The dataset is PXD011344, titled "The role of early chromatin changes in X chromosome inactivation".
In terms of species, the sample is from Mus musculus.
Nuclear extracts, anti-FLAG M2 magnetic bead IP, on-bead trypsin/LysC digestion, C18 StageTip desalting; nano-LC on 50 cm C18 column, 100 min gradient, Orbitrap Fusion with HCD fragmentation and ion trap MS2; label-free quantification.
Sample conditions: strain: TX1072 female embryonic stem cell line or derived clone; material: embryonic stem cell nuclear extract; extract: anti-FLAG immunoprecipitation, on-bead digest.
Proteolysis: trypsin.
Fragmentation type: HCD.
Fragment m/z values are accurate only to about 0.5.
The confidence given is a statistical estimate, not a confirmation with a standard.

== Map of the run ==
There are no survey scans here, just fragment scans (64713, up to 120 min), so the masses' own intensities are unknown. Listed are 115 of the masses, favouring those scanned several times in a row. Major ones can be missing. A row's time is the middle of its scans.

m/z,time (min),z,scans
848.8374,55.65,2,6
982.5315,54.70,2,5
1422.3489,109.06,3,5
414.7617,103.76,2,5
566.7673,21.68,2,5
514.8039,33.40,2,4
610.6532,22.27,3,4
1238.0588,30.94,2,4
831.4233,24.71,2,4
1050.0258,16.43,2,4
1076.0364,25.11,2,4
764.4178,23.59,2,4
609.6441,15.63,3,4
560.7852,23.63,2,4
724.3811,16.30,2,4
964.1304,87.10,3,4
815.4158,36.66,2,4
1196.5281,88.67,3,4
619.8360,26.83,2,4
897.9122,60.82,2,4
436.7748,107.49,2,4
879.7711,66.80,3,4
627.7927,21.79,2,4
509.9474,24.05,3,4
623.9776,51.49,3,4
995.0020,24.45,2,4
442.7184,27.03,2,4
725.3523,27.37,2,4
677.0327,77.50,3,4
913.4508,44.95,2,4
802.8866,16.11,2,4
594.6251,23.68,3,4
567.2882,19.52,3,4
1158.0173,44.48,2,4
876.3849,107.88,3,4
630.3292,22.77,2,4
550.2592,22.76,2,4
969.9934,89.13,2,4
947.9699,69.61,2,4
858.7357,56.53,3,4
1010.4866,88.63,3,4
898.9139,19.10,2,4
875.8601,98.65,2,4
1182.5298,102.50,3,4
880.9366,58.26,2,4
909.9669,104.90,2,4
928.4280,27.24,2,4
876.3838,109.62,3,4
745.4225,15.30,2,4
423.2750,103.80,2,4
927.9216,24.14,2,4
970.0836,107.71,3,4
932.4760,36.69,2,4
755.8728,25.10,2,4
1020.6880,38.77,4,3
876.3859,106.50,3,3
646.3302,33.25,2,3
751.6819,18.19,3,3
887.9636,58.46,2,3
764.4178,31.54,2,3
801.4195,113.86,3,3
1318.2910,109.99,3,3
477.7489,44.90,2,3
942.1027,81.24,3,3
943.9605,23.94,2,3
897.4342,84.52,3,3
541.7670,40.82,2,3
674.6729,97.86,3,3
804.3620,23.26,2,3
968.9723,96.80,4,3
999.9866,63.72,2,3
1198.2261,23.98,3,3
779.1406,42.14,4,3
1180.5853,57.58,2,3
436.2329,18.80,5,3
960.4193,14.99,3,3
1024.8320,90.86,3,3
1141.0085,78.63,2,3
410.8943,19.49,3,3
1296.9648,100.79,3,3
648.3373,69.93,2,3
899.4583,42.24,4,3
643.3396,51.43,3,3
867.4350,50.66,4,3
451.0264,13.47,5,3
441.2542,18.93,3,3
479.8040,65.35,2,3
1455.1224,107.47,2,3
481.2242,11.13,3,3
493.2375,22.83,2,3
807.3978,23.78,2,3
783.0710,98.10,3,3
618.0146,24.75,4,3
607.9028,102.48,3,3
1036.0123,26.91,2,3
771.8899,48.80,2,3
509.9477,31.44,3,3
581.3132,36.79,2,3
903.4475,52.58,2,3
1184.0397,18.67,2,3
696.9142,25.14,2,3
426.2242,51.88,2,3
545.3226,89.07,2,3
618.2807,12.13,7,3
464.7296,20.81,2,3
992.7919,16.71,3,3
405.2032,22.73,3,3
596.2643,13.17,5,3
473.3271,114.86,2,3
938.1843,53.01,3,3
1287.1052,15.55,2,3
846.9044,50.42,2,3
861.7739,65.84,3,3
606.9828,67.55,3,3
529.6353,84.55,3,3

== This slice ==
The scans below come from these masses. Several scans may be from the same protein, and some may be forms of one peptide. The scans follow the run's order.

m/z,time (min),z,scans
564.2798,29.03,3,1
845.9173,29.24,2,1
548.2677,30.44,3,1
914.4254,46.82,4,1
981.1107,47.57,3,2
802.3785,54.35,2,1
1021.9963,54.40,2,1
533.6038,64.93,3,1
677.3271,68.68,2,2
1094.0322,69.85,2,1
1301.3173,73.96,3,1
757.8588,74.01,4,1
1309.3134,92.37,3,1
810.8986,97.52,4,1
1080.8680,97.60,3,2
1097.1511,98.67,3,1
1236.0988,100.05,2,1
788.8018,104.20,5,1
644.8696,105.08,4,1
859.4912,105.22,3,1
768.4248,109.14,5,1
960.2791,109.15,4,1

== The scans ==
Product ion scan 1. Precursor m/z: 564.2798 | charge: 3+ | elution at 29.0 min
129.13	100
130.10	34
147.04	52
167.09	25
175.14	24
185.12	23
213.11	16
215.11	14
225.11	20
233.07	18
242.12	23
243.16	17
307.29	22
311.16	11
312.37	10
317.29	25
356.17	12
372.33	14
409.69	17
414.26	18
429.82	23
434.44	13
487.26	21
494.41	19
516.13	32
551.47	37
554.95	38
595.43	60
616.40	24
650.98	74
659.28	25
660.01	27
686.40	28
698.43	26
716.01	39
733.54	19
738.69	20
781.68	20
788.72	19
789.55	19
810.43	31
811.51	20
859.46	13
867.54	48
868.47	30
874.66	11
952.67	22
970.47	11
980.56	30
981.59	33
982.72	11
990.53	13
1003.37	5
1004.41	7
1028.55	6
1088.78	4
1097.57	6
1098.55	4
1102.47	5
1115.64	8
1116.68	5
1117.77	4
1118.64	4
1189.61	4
Assigned peaks: 175.14 y1 +R | 487.26 y4 +AQI | 616.40 y5 +E | 859.46 y7 +DK | 990.53 y8 +M | 1189.61 y10 +AQ | 595.43 y10²⁺ | 659.28 y11²⁺ +Q | 716.01 y12²⁺ +L | 781.68 y13²⁺ +M | 356.17 b3-H2O | 233.07 a2
Match: EMLQAQMDKEAQIR, probability 99%

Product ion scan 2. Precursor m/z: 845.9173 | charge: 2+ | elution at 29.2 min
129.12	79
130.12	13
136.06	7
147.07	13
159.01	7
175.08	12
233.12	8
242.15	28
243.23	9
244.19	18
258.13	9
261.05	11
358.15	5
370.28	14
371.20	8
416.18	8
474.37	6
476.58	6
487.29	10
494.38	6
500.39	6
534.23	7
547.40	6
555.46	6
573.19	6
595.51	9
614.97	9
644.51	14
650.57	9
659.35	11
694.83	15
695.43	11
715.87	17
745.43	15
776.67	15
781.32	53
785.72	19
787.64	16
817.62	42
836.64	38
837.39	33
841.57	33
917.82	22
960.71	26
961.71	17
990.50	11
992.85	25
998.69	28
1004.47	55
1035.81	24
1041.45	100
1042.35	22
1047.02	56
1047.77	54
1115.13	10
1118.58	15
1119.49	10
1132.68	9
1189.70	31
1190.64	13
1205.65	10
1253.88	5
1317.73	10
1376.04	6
The same neutral mass as scan 1, at another charge and at about the same time. Recurring here: scan 1's y1, y4, y8, y10, y10²⁺, y11²⁺, y12²⁺ and y13²⁺.
Assigned peaks: 175.08 y1 +R | 416.18 y3 +QI | 487.29 y4 +A | 990.50 y8 | 1118.58 y9 +Q | 1189.70 y10 +A | 595.51 y10²⁺ | 1317.73 y11 +Q | 659.35 y11²⁺ | 715.87 y12²⁺ +L | 781.32 y13²⁺ +M | 261.05 b2 +EM | 573.19 b5 +LQA | 650.57 y11-H2O²⁺ | 555.46 b5-H2O | 233.12 a2 | 474.37 a4 | 836.64 parent-H2O²⁺ | 1119.49 y9 isotope | 1190.64 y10 isotope
Match: EMLQAQMDKEAQIR, probability 99%

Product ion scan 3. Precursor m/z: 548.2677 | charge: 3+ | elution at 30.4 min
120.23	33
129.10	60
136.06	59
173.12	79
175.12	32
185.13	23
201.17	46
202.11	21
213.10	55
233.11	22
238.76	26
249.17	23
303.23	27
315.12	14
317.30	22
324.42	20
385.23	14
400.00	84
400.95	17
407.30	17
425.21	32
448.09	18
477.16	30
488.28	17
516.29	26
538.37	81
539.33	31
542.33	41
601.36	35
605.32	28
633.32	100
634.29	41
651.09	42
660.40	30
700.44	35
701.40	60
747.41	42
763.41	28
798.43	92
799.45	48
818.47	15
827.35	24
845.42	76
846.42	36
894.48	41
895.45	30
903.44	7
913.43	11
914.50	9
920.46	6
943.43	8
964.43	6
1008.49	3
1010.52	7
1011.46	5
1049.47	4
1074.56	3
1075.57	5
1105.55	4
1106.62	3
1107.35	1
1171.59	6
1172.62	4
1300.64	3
Assigned peaks: 175.12 y1 +R | 425.21 y3 +SY | 213.10 y3²⁺ | 538.37 y4 +L | 701.40 y5 +Y | 798.43 y6 +P | 400.00 y6²⁺ | 913.43 y7 +D | 1010.52 y8 +P | 407.30 b3 +YRS | 633.32 b5 +PE | 317.30 b5²⁺ | 845.42 b7 +PD | 1105.55 b9 +PY | 303.23 b2-NH3 | 827.35 b7-H2O | 605.32 a5 | 542.33 parent-H2O³⁺ | 136.06 imm Y | 539.33 y4 isotope | 634.29 b5 isotope | 799.45 y6 isotope | 846.42 b7 isotope | 1011.46 y8 isotope | 1106.62 b9 isotope
Match: YRSPEPDPYLSYR, probability 99%

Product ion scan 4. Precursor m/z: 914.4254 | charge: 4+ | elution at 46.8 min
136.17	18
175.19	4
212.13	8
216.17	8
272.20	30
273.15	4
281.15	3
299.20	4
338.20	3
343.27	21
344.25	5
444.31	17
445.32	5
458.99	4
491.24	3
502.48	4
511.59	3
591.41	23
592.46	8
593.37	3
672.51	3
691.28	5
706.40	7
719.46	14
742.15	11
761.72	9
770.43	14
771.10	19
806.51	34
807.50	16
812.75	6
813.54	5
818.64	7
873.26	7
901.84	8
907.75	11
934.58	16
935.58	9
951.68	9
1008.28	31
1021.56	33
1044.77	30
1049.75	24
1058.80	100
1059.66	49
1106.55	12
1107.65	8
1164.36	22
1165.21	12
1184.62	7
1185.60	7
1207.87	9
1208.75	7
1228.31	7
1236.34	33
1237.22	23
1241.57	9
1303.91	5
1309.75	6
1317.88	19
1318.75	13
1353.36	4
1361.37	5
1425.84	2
Assigned peaks: 175.19 y1 +R | 272.20 y2 +P | 343.27 y3 +A | 444.31 y4 +T | 591.41 y5 +F | 719.46 y6 +Q | 806.51 y7 +S | 934.58 y8 +Q | 1021.56 y9 +S | 1184.62 y10 +Y | 1241.57 y11 +G | 1106.55 b11 | 742.15 b14²⁺ +GYR | 1008.28 b19²⁺ | 1058.80 b20²⁺ +T | 1164.36 b22²⁺ +PN | 1207.87 b23²⁺ +S | 1236.34 b24²⁺ +G | 1317.88 b25²⁺ +Y | 1361.37 b26²⁺ +S | 1049.75 b20-H2O²⁺ | 907.75 b17²⁺ or b26³⁺ | 136.17 imm Y | 445.32 y4 isotope | 592.46 y5 isotope | 807.50 y7 isotope | 935.58 y8 isotope | 1107.65 b11 isotope
Match: GPANGFR(me)GGYDGYRPSFSNTPNSGYSQSQFTAPR, probability 65% or GPANGFRGGYDGYR(me)PSFSNTPNSGYSQSQFTAPR, probability 5%

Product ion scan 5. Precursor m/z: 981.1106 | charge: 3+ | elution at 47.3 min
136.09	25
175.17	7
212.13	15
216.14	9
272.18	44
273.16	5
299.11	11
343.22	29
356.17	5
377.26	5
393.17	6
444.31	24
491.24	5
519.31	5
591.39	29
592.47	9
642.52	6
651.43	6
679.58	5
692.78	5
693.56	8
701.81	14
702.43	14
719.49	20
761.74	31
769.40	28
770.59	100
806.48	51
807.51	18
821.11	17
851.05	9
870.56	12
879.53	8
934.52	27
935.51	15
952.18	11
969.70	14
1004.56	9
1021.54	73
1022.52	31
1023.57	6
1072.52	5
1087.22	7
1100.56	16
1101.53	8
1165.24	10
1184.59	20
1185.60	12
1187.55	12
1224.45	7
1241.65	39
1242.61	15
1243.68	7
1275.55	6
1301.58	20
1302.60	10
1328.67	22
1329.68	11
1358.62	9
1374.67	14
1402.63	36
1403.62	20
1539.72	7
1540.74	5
Assigned peaks: 175.17 y1 +R | 272.18 y2 +P | 343.22 y3 +A | 444.31 y4 +T | 591.39 y5 +F | 719.49 y6 +Q | 806.48 y7 +S | 934.52 y8 +Q | 1021.54 y9 +S | 1184.59 y10 +Y | 1241.65 y11 +G | 1328.67 y12 +S | 1539.72 y14 +PN | 770.59 y14²⁺ | 821.11 y15²⁺ +T | 1087.22 y20²⁺ | 1165.24 y21²⁺ +R | 1275.55 y23²⁺ +GY | 393.17 b4 | 769.40 b7 +GYR | 1100.56 b10 +PSF | 1187.55 b11 +S | 1301.58 b12 +N | 651.43 b12²⁺ | 1402.63 b13 +T | 701.81 b13²⁺ | 851.05 b16²⁺ +PNS | 879.53 b17²⁺ +G | 692.78 b13-H2O²⁺ | 870.56 b17-H2O²⁺ | 952.18 b18-H2O²⁺ | 1072.52 a10 | 1004.56 b19²⁺ or y9-NH3 | 136.09 imm Y | 592.47 y5 isotope | 935.51 y8 isotope | 1022.52 y9 isotope | 1101.53 b10 isotope | 1185.60 y10 isotope | 1242.61 y11 isotope | 1302.60 b12 isotope | 1329.68 y12 isotope | 1403.62 b13 isotope | 1540.74 y14 isotope
Match: GGYDGYRPSFSNTPNSGYSQSQFTAPR, probability 99%

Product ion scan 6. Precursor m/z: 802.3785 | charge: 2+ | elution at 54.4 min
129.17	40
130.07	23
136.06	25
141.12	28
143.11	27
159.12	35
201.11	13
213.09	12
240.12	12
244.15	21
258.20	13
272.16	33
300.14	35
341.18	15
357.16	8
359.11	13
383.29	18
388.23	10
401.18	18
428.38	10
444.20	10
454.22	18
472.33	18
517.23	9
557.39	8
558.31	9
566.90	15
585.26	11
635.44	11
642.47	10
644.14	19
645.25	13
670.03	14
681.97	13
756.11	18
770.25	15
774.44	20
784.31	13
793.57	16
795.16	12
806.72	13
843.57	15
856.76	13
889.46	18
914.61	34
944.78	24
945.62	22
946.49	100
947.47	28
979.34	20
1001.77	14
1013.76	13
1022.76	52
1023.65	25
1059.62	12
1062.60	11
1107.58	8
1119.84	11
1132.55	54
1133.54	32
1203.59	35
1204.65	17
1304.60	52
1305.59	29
Assigned peaks: 388.23 y3 +NVR | 517.23 y4 +E | 774.44 y6 +EQ | 889.46 y7 +D | 946.49 y8 +G | 1132.55 y9 +W | 566.90 y9²⁺ | 1203.59 y10 +A | 1304.60 y11 +T | 300.14 b2 +LW | 401.18 b3 +T | 472.33 b4 +A | 383.29 b3-H2O | 454.22 b4-H2O | 272.16 a2 | 793.57 parent-H2O²⁺ | 159.12 imm W | 947.47 y8 isotope | 1133.54 y9 isotope | 1204.65 y10 isotope | 1305.59 y11 isotope
Match: LWTAWGDEQENVR, probability 99%

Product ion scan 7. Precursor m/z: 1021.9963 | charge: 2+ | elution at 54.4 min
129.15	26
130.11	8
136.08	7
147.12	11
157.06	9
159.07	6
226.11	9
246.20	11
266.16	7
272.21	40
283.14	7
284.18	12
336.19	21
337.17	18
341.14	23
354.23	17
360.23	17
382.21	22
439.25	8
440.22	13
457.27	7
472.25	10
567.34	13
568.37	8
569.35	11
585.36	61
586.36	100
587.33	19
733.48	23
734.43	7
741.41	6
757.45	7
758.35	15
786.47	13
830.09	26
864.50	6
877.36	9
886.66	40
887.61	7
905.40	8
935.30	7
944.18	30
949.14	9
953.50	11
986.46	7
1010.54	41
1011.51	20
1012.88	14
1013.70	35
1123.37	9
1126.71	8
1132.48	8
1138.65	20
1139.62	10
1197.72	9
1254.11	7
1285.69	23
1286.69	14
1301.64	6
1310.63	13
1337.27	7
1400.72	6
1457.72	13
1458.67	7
Assigned peaks: 147.12 y1 +K | 246.20 y2 +V | 360.23 y3 +N | 586.36 y5 +PE | 733.48 y6 +F | 953.50 y8 +GY | 1010.54 y9 +G | 1138.65 y10 +K | 1285.69 y11 +F | 1400.72 y12 +D | 786.47 y14²⁺ +GN | 830.09 y15²⁺ +S | 886.66 y16²⁺ +L | 944.18 y17²⁺ +D | 157.06 b2 +GV | 272.21 b3 +D | 472.25 b5 +LS | 758.35 b8 +GND | 905.40 b9 +F | 1310.63 b13 | 1457.72 b14 +F | 949.14 b18²⁺ | 569.35 y5-NH3 | 741.41 b8-NH3 | 129.15 a2 or y1-H2O | 1012.88 parent-H2O²⁺ | 136.08 imm Y | 587.33 y5 isotope | 734.43 y6 isotope | 1011.51 y9 isotope | 1139.62 y10 isotope | 1286.69 y11 isotope | 1458.67 b14 isotope
Match: GVDLSGNDFKGGYFPENVK, probability 99%

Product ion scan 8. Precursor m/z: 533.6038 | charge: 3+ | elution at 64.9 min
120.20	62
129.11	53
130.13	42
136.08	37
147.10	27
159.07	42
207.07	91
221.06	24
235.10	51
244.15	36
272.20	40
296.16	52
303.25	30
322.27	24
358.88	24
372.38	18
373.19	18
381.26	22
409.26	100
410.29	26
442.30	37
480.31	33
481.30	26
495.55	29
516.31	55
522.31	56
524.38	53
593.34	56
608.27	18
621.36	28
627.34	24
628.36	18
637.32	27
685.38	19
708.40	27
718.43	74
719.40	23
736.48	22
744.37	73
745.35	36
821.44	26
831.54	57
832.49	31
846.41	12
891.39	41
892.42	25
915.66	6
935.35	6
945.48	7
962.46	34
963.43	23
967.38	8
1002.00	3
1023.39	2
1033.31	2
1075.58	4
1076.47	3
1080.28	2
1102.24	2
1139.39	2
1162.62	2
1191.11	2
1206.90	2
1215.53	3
Assigned peaks: 524.38 y5 | 637.32 y6 +L | 708.40 y7 +A | 372.38 b3 +KNE | 744.37 b6 +EGW | 891.39 b7 +F | 962.46 b8 +A | 1075.58 b9 +L | 1162.62 b10 +S | 495.55 b13³⁺ +AHI | 945.48 b8-NH3 | 1215.53 b11-H2O | 608.27 b11-H2O²⁺ | 120.20 imm F | 159.07 imm W | 745.35 b6 isotope | 892.42 b7 isotope | 963.43 b8 isotope | 1076.47 b9 isotope
Match: KNEEGWFALSAHIP, probability 99%

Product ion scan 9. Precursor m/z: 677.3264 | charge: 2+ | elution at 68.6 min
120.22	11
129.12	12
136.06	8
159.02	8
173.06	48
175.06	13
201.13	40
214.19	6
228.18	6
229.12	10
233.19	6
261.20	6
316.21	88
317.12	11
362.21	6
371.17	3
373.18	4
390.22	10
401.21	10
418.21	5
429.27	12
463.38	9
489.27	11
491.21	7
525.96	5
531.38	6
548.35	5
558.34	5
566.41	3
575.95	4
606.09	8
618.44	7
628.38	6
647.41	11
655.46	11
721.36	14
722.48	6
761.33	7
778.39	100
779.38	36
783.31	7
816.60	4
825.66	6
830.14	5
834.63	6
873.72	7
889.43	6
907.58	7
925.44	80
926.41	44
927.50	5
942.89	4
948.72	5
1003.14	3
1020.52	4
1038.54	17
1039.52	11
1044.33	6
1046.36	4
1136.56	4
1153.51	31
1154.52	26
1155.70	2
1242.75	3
Assigned peaks: 175.06 y1 +R | 390.22 y3 +TN | 489.27 y4 +V | 618.44 y5 +E | 721.36 y6 +C | 778.39 y7 +G | 925.44 y8 +F | 463.38 y8²⁺ | 1038.54 y9 +L | 1153.51 y10 +D | 201.13 b2 +SL | 316.21 b3 +D | 429.27 b4 +L | 373.18 y3-NH3 | 761.33 y7-NH3 | 1020.52 y9-H2O | 1136.56 y10-NH3 | 558.34 b5-H2O | 173.06 a2 | 401.21 a4 | 548.35 a5 | 120.22 imm F | 722.48 y6 isotope | 779.38 y7 isotope | 926.41 y8 isotope | 1039.52 y9 isotope | 1154.52 y10 isotope
Match: SLDLFGCEVTNR, probability 99%

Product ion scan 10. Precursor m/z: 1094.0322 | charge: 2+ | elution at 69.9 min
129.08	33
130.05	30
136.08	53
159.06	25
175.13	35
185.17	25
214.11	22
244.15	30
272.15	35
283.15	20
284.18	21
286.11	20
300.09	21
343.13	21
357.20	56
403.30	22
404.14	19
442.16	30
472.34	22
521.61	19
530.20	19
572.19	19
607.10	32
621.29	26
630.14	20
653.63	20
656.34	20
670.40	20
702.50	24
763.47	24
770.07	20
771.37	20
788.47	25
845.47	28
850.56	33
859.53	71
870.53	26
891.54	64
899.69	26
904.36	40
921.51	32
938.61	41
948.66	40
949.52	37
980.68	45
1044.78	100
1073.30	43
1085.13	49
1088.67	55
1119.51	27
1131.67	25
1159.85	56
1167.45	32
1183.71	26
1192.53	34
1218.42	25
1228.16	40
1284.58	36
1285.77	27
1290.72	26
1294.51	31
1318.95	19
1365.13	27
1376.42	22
Assigned peaks: 175.13 y1 +R | 403.30 y3 +VE | 1119.51 y9 | 859.53 y15²⁺ | 300.09 b2 +WI | 357.20 b3 +G | 286.11 y2-H2O | 870.53 y7-NH3 | 272.15 a2 | 442.16 a4 | 1085.13 parent-H2O²⁺
Match: WIGLPTNSAQECQNLEVER, probability 90%

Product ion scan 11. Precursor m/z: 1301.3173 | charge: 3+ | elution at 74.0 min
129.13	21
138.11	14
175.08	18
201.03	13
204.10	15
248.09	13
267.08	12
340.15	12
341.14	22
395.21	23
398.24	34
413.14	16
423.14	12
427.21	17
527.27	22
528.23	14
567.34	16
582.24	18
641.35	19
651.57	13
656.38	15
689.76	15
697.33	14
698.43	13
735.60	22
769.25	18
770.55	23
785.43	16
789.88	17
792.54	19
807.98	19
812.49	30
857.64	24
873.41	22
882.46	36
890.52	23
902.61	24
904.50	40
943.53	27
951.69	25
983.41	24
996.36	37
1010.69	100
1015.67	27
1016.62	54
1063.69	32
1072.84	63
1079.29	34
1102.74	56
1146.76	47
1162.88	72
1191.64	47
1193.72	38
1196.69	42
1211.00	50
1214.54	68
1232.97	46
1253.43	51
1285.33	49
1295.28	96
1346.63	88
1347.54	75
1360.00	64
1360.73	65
Assigned peaks: 413.14 y3 +EHK | 904.50 y7 | 398.24 b3 +FLH | 641.35 b5 +EN | 769.25 b6 +Q | 882.46 b7 +L | 983.41 b8 +T | 789.88 b13²⁺ | 902.61 b15²⁺ +PE | 1072.84 b18²⁺ +NIL | 1360.73 b23²⁺ | 129.13 y1-H2O | 267.08 y2-NH3 | 395.21 y3-H2O | 785.43 y6-H2O | 1063.69 b18-H2O²⁺ | 527.27 y4 or b4
Match: FLHENQLTHTDLKPENILFVNSEFETLYNEHK picked at isotope +2, probability 80% or FLHENQLTHTDLKPEN(deam)ILFVNSEFETLYNEHK picked at isotope +1, probability 5%

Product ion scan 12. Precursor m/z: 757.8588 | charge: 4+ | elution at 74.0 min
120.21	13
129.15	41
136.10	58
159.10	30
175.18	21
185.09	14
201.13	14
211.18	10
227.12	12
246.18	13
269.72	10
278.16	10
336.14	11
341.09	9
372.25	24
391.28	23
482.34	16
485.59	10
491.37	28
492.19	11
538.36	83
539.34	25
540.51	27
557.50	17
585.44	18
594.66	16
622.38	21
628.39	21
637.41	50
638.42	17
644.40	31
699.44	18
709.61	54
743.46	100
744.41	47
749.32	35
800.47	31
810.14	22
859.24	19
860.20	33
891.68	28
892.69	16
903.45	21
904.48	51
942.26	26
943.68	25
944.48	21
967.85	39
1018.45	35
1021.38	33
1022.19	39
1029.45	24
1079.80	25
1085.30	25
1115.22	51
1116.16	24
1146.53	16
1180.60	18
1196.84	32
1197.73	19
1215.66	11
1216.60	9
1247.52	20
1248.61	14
Assigned peaks: 175.18 y1 +R | 278.16 y2 +C | 391.28 y3 +L | 538.36 y4 +F | 269.72 y4²⁺ | 637.41 y5 +V | 800.47 y6 +Y | 903.45 y7 +C | 1018.45 y8 +D | 1146.53 y9 +Q | 1247.52 y10 +T | 967.85 y23³⁺ | 743.46 b6 | 372.25 b6²⁺ | 810.14 b13²⁺ | 540.51 b13³⁺ | 891.68 b14²⁺ +Y | 942.26 b15²⁺ +T | 709.61 b17³⁺ +QD | 1115.22 b18²⁺ +C | 1196.84 b19²⁺ +Y | 628.39 b5-H2O or b15³⁺ | 120.21 imm F | 136.10 imm Y | 539.34 y4 isotope | 638.42 y5 isotope | 744.41 b6 isotope
Match: KFTRLPEEEFGHFYTQDCYVFLCR, probability 99%

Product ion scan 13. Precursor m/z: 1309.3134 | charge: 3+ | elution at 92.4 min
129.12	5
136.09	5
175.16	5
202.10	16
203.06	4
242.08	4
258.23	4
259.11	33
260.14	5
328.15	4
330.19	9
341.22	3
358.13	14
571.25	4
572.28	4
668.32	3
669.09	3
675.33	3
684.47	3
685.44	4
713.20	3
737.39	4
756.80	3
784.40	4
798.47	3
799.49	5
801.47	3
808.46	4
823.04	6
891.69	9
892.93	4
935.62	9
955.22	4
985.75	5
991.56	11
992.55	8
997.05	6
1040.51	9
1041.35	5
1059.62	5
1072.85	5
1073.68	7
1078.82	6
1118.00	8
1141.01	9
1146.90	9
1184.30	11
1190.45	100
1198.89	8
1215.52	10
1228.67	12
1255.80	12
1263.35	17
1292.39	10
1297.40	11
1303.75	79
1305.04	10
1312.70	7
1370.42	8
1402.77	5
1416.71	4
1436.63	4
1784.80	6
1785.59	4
Assigned peaks: 1059.62 y9 | 1402.77 y12 +LTE | 935.62 y16²⁺ | 1255.80 y22²⁺ | 1784.80 y31²⁺ | 1190.45 y31³⁺ | 202.10 b2 +NS | 259.11 b3 +G | 358.13 b4 +V | 798.47 b8 | 1073.68 b10 +FK | 1416.71 b13 +LDD | 1072.85 b20²⁺ | 1141.01 b21²⁺ +H | 129.12 y1-H2O | 1040.51 y18-H2O²⁺ | 242.08 b3-NH3 | 341.22 b4-NH3 | 668.32 b7-NH3 | 330.19 a4 | 1146.90 y20-H2O²⁺ or y20-NH3²⁺ | 1303.75 parent-H2O³⁺
Match: NSGVPDDIFKLDDLSVLDLSHNQ(deam)LTECPRELENAK, probability 35% or NSGVPDDIFKLDDLSVLDLSHN(deam)QLTECPRELENAK, probability 30% or NSGVPDDIFKLDDLSVLDLSHNQLTECPRELENAK picked at isotope +1, probability 25%

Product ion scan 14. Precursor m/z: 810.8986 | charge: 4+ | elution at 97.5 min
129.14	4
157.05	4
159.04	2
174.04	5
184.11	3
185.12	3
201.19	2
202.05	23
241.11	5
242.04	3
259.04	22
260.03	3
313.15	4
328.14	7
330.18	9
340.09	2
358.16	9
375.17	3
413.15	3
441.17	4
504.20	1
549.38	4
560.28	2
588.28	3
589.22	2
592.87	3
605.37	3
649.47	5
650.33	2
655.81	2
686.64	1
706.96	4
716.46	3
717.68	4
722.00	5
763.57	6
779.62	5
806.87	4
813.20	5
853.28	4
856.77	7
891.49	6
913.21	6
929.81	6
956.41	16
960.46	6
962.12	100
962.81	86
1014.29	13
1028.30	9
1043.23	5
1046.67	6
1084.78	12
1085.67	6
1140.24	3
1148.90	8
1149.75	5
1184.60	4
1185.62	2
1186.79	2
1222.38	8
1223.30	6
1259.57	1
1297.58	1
Assigned peaks: 375.17 y3 +CPR | 504.20 y4 +E | 605.37 y5 +T | 960.46 y8 +NQL | 549.38 y9²⁺ +H | 1184.60 y10 +S | 592.87 y10²⁺ | 1297.58 y11 +L | 649.47 y11²⁺ | 706.96 y12²⁺ +D | 763.57 y13²⁺ +L | 1028.30 y18²⁺ | 1084.78 y19²⁺ +L | 1222.38 y21²⁺ +FK | 962.12 y25³⁺ | 1014.29 y27³⁺ +GV | 202.05 b2 +NS | 259.04 b3 +G | 358.16 b4 +V | 157.05 y1-H2O | 588.28 y5-NH3 | 184.11 b2-H2O | 241.11 b3-H2O | 340.09 b4-H2O | 174.04 a2 | 330.18 a4 | 956.41 b26³⁺ or y25-NH3³⁺ | 1185.62 y10 isotope
Match: NSGVPDDIFKLDDLSVLDLSHNQLTECPR, probability 99%

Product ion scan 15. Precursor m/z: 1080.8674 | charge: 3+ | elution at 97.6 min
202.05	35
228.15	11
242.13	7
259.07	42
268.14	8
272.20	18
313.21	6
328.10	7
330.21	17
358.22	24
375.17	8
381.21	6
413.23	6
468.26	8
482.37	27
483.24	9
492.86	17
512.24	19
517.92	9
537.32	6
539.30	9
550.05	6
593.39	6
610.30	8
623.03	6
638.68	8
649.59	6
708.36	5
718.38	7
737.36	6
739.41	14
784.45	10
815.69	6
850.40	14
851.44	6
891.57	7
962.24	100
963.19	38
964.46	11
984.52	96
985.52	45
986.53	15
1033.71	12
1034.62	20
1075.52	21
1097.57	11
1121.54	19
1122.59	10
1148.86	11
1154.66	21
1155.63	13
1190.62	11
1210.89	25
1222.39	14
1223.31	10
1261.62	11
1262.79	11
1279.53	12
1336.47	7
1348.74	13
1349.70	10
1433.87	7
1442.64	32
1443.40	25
The same neutral mass as scan 14, at another charge and at about the same time. Shared peaks include scan 14's b2, b3, b4, y3, y11²⁺ and y21²⁺.
Assigned peaks: 272.20 y2 +PR | 375.17 y3 +C | 718.38 y6 +LTE | 1097.57 y9 +HNQ | 649.59 y11²⁺ +LS | 1148.86 y20²⁺ | 1222.39 y21²⁺ +F | 1336.47 y23²⁺ +DI | 1442.64 y25²⁺ +PD | 202.05 b2 +NS | 259.07 b3 +G | 358.22 b4 +V | 228.15 b5²⁺ +P | 537.32 b10²⁺ | 1279.53 y11-H2O | 242.13 b3-NH3 | 330.21 a4
Match: NSGVPDDIFKLDDLSVLDLSHNQLTECPR, probability 99%

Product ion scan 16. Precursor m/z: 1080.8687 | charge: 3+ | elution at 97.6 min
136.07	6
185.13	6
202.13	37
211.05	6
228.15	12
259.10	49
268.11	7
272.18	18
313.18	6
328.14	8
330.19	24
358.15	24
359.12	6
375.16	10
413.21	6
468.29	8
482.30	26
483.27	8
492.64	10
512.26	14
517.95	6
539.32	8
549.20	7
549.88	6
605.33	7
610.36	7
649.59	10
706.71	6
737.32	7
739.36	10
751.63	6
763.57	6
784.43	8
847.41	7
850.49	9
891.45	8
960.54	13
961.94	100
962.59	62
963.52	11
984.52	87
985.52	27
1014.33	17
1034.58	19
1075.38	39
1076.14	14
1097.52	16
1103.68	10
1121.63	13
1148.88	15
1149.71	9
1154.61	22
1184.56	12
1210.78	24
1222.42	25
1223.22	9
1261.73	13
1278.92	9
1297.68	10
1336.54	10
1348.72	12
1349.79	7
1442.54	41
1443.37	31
The same precursor as scan 15 and at about the same time. The peaks in common include scan 15's y2, y3, y9, y11²⁺, y20²⁺, y21²⁺, y23²⁺ and y25²⁺.
Assigned peaks: 272.18 y2 +PR | 375.16 y3 +C | 605.33 y5 +TE | 960.54 y8 +NQL | 1097.52 y9 +H | 549.20 y9²⁺ | 1184.56 y10 +S | 1297.68 y11 +L | 649.59 y11²⁺ | 706.71 y12²⁺ +D | 763.57 y13²⁺ +L | 1148.88 y20²⁺ | 1222.42 y21²⁺ +F | 1278.92 y22²⁺ +I | 1336.54 y23²⁺ +D | 891.45 y23³⁺ | 1442.54 y25²⁺ +PD | 202.13 b2 +NS | 259.10 b3 +G | 358.15 b4 +V | 228.15 b5²⁺ +P | 185.13 b2-NH3 | 330.19 a4 | 359.12 b4 isotope
Match: NSGVPDDIFKLDDLSVLDLSHNQLTECPR, probability 99%

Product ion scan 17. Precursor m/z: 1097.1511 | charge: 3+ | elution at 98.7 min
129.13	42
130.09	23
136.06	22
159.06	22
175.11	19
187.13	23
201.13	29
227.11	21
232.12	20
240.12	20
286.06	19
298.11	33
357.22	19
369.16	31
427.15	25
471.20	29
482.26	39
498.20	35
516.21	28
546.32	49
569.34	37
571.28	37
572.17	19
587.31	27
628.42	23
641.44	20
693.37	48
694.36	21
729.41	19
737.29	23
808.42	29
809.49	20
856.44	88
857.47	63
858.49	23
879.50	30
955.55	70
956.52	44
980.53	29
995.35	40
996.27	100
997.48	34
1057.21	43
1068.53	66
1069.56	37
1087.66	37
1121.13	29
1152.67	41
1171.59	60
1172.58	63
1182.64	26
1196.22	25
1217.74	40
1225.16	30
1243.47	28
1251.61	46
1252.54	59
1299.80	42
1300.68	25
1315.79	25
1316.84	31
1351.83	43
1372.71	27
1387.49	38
Assigned peaks: 175.11 y1 +R | 232.12 y2 +G | 546.32 y4 +WQ | 693.37 y5 +F | 856.44 y6 +Y | 955.55 y7 +V | 1068.53 y8 +I | 1171.59 y9 +C | 1299.80 y10 +Q | 1251.61 y20²⁺ | 1351.83 y22²⁺ +AE | 1387.49 y23²⁺ +A | 187.13 b2 +EG | 516.21 b5 +EEA | 587.31 b6 +A | 1372.71 b13 | 995.35 b18²⁺ | 298.11 b3-H2O | 427.15 b4-H2O | 498.20 b5-H2O | 136.06 imm Y | 694.36 y5 isotope | 956.52 y7 isotope | 1069.56 y8 isotope | 1300.68 y10 isotope
Match: EGEEAAAEAEEKQPEEDFQCIVYFWQGR picked at isotope +1, probability 75% or EGEEAAAEAEEKQPEEDFQ(deam)CIVYFWQGR, probability 10%

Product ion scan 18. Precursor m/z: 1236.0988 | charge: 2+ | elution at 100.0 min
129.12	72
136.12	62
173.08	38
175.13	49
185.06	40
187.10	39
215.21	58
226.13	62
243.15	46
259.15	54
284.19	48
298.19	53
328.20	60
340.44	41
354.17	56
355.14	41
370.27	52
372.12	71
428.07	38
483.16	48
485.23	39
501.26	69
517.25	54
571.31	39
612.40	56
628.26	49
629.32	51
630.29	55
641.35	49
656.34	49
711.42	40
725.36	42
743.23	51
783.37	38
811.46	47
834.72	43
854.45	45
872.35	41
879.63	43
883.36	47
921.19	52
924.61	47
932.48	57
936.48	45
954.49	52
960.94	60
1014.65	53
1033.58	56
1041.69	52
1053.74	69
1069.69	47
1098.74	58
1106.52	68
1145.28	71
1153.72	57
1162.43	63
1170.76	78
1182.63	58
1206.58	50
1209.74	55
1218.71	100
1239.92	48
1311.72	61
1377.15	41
Assigned peaks: no assignments
Match: not identified

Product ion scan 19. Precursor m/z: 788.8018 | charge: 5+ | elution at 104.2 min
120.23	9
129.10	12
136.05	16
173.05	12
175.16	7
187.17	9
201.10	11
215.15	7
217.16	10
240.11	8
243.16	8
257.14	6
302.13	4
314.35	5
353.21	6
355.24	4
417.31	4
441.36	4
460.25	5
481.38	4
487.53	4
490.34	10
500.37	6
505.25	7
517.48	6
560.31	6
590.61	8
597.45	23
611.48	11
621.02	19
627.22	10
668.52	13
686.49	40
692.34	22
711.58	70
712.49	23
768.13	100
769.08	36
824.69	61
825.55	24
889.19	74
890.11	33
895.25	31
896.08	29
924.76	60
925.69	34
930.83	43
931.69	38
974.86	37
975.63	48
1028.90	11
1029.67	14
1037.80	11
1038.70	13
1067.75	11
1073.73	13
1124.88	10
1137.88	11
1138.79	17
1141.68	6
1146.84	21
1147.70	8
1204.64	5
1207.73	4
Assigned peaks: 175.16 y1 +R | 505.25 y4 +MQA | 611.48 y10²⁺ | 711.58 y12²⁺ +SL | 768.13 y13²⁺ +L | 824.69 y14²⁺ +I | 889.19 y15²⁺ +E | 924.76 y16²⁺ +A | 974.86 y17²⁺ +T | 1124.88 y20²⁺ +DAL | 257.14 b2 +QQ | 129.10 b2²⁺ | 627.22 b5 +LEQ | 1146.84 b20²⁺ | 1204.64 y10-NH3 | 240.11 b2-NH3 | 353.21 b3-NH3 | 481.38 b4-H2O | 1037.80 b18-H2O²⁺
Match: QQLEQMLGDHRELIDALTAEILSLREENSTMQAR picked at isotope +1, probability 95%

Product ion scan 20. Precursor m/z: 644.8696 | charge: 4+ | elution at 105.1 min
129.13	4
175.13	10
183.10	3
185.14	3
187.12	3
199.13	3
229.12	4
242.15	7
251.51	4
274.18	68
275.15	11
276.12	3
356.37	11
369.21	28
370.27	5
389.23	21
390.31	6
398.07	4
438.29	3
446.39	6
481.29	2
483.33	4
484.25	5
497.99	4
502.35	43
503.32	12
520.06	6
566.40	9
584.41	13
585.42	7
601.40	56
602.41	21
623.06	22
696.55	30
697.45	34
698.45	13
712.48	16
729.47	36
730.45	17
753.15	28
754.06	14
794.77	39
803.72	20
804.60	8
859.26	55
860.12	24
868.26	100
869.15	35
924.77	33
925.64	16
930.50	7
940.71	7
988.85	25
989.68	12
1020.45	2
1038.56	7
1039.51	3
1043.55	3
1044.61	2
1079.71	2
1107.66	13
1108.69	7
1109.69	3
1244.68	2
Assigned peaks: 175.13 y1 +R | 274.18 y2 +V | 389.23 y3 +D | 502.35 y4 +L | 601.40 y5 +V | 729.47 y6 +Q | 940.71 y16²⁺ | 483.33 b4 | 242.15 b4²⁺ | 584.41 b5 +T | 697.45 b6 +L | 497.99 b9²⁺ +PEA | 1107.66 b10 +I | 1244.68 b11 +H | 623.06 b11²⁺ | 696.55 b12²⁺ +F | 753.15 b13²⁺ +L | 803.72 b14²⁺ +T | 868.26 b15²⁺ +E | 924.77 b16²⁺ +I | 988.85 b17²⁺ +Q | 484.25 y4-H2O | 712.48 y6-NH3 | 566.40 b5-H2O | 794.77 b14-H2O²⁺ | 859.26 b15-H2O²⁺ | 356.37 a3 | 1079.71 a10 | 390.31 y3 isotope | 503.32 y4 isotope | 602.41 y5 isotope | 698.45 b6 isotope | 730.45 y6 isotope | 1108.69 b10 isotope
Match: NRLVTLPEAIHFLTEIQVLDVR, probability 99%

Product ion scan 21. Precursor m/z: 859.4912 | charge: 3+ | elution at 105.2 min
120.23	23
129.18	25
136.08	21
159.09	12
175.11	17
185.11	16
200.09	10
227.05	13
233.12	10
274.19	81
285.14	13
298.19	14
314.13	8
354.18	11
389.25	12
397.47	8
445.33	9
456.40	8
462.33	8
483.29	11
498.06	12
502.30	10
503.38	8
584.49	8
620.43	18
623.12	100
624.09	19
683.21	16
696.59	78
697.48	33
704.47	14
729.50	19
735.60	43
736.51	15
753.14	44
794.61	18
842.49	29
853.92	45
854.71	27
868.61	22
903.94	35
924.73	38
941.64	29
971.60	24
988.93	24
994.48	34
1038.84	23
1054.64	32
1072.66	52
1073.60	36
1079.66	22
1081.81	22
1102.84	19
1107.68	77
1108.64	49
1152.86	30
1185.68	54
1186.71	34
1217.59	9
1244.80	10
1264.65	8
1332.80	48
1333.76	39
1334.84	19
The same neutral mass as scan 20, at another charge and at about the same time. Recurring here: scan 20's b12²⁺, b13²⁺, b16²⁺, y1, y2, y3, y4 and y6.
Assigned peaks: 175.11 y1 +R | 274.19 y2 +V | 389.25 y3 +D | 502.30 y4 +L | 729.50 y6 +QV | 842.49 y7 +I | 971.60 y8 +E | 1072.66 y9 +T | 1185.68 y10 +L | 1332.80 y11 +F | 735.60 y12²⁺ +H | 136.08 b2²⁺ +NR | 483.29 b4 +LV | 462.33 b8²⁺ | 994.48 b9 +A | 498.06 b9²⁺ | 1107.68 b10 +I | 1244.80 b11 +H | 623.12 b11²⁺ | 696.59 b12²⁺ +F | 753.14 b13²⁺ +L | 924.73 b16²⁺ +TEI | 1054.64 y9-H2O | 1079.66 a10 | 794.61 b7 or b14-H2O²⁺ | 120.23 imm F | 1073.60 y9 isotope | 1108.64 b10 isotope | 1186.71 y10 isotope | 1333.76 y11 isotope
Match: NRLVTLPEAIHFLTEIQVLDVR, probability 99%

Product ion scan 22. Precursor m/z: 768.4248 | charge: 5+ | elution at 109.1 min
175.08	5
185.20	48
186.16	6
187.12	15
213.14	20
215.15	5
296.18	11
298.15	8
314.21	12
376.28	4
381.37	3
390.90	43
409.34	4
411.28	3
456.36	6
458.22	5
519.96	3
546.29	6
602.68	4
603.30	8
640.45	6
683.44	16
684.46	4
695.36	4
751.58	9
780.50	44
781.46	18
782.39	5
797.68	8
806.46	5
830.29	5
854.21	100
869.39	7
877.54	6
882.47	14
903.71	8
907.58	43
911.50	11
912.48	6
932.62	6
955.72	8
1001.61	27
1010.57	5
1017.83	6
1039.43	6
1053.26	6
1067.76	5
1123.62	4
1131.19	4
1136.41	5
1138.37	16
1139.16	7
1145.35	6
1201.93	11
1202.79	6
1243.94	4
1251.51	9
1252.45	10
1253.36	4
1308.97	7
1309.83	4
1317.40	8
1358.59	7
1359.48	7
Assigned peaks: 175.08 y1 +R | 458.22 y4 +PAD | 683.44 y6 +PK | 780.50 y7 +P | 390.90 y7²⁺ | 911.50 y8 +M | 456.36 y8²⁺ | 1010.57 y9 +V | 1123.62 y10 +L | 854.21 y15²⁺ | 1131.19 y20²⁺ | 1252.45 y22²⁺ +EI | 1359.48 y24²⁺ +LT | 1001.61 y26³⁺ +HF | 1138.37 y30³⁺ | 213.14 b2 +LV | 314.21 b3 +T | 296.18 b3-H2O | 409.34 b4-H2O | 185.20 a2 | 684.46 y6 isotope | 781.46 y7 isotope | 912.48 y8 isotope
Match: LVTLPEAIHFLTEIQVLDVRENPSLVMPPKPADR, probability 99%

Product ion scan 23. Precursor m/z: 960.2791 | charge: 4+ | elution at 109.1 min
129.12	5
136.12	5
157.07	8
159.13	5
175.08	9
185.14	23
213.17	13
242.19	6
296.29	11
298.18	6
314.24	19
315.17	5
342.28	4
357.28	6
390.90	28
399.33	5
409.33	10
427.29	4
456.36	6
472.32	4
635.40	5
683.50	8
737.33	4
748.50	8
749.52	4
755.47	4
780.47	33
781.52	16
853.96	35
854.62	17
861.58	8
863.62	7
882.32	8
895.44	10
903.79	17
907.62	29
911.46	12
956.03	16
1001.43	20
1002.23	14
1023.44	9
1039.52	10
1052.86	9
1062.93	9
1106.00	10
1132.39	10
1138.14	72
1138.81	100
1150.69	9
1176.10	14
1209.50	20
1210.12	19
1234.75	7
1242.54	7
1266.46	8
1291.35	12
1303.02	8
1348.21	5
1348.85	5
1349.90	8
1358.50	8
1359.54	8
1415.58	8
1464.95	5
Same neutral mass as scan 22, in a different charge state and at about the same time. Recurring here: that scan's y1, y6, y7, y7²⁺, y8, y8²⁺, y26³⁺ and y30³⁺.
Assigned peaks: 175.08 y1 +R | 683.50 y6 | 342.28 y6²⁺ | 780.47 y7 +P | 390.90 y7²⁺ | 911.46 y8 +M | 456.36 y8²⁺ | 1303.02 y23²⁺ | 1001.43 y26³⁺ +HFL | 1062.93 y28³⁺ +AI | 1106.00 y29³⁺ +E | 1138.14 y30³⁺ +P | 1176.10 y31³⁺ +L | 1242.54 y33³⁺ +VT | 213.17 b2 +LV | 314.24 b3 +T | 427.29 b4 +L | 1234.75 b11 | 1464.95 b13 +TE | 1266.46 b22²⁺ | 1358.50 b24²⁺ +PS | 1052.86 b28³⁺ | 157.07 y1-H2O | 296.29 b3-H2O | 409.33 b4-H2O | 185.14 a2 | 399.33 a4 | 853.96 y15²⁺ or b15²⁺ | 1209.50 b21²⁺ or y32³⁺ | 956.03 parent-H2O⁴⁺ | 781.52 y7 isotope
Match: LVTLPEAIHFLTEIQVLDVRENPSLVMPPKPADR, probability 99%

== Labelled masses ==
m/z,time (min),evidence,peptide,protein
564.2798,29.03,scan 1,EMLQAQMDKEAQIR,Gcn1
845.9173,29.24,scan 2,EMLQAQMDKEAQIR,Gcn1
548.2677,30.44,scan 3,YRSPEPDPYLSYR,Clk3
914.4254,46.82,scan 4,GPANGFR(me)GGYDGYRPSFSNTPNSGYSQSQFTAPR (uncertain),"Caprin1, if the peptide is right"
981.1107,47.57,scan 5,GGYDGYRPSFSNTPNSGYSQSQFTAPR,Caprin1
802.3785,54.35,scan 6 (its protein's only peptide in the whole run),LWTAWGDEQENVR,Rassf10 (rests on one peptide)
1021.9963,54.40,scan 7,GVDLSGNDFKGGYFPENVK,Flii
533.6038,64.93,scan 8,KNEEGWFALSAHIP,Spice1
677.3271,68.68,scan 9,SLDLFGCEVTNR,Anp32b
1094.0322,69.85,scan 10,WIGLPTNSAQECQNLEVER,Tfdp1
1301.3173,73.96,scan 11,FLHENQLTHTDLKPENILFVNSEFETLYNEHK picked at isotope +2 (uncertain),Clk3
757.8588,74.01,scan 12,KFTRLPEEEFGHFYTQDCYVFLCR,Flii
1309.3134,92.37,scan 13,NSGVPDDIFKLDDLSVLDLSHNQ(deam)LTECPRELENAK (modification uncertain),Flii
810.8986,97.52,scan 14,NSGVPDDIFKLDDLSVLDLSHNQLTECPR,Flii
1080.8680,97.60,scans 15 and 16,NSGVPDDIFKLDDLSVLDLSHNQLTECPR,Flii
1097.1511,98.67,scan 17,EGEEAAAEAEEKQPEEDFQCIVYFWQGR picked at isotope +1 (modification uncertain),Flii
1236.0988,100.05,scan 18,unassigned,-
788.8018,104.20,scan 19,QQLEQMLGDHRELIDALTAEILSLREENSTMQAR picked at isotope +1,Spice1
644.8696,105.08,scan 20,NRLVTLPEAIHFLTEIQVLDVR,Flii
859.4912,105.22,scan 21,NRLVTLPEAIHFLTEIQVLDVR,Flii
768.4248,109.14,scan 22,LVTLPEAIHFLTEIQVLDVRENPSLVMPPKPADR,Flii
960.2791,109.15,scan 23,LVTLPEAIHFLTEIQVLDVRENPSLVMPPKPADR,Flii

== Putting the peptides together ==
- Scans 3 and 11: 2 peptides of Dual specificity protein kinase CLK3 (Clk3, O35492). These scans cover residues 7-19 and 273-304 of its 490 residues.
- Scans 7, 12, 13, 14, 15, 16, 17, 20, 21, 22 and 23: 7 peptides of Protein flightless-1 homolog (Flii, Q9JJ28). These scans cover residues 12-30, 93-127, 350-385, 916-939 and 965-992 of its 1271 residues.
- Scans 8 and 19: 2 peptides of Spindle and centriole-associated protein 1 (Spice1, Q8C804). These scans cover residues 400-433 and 847-860 of its 860 residues.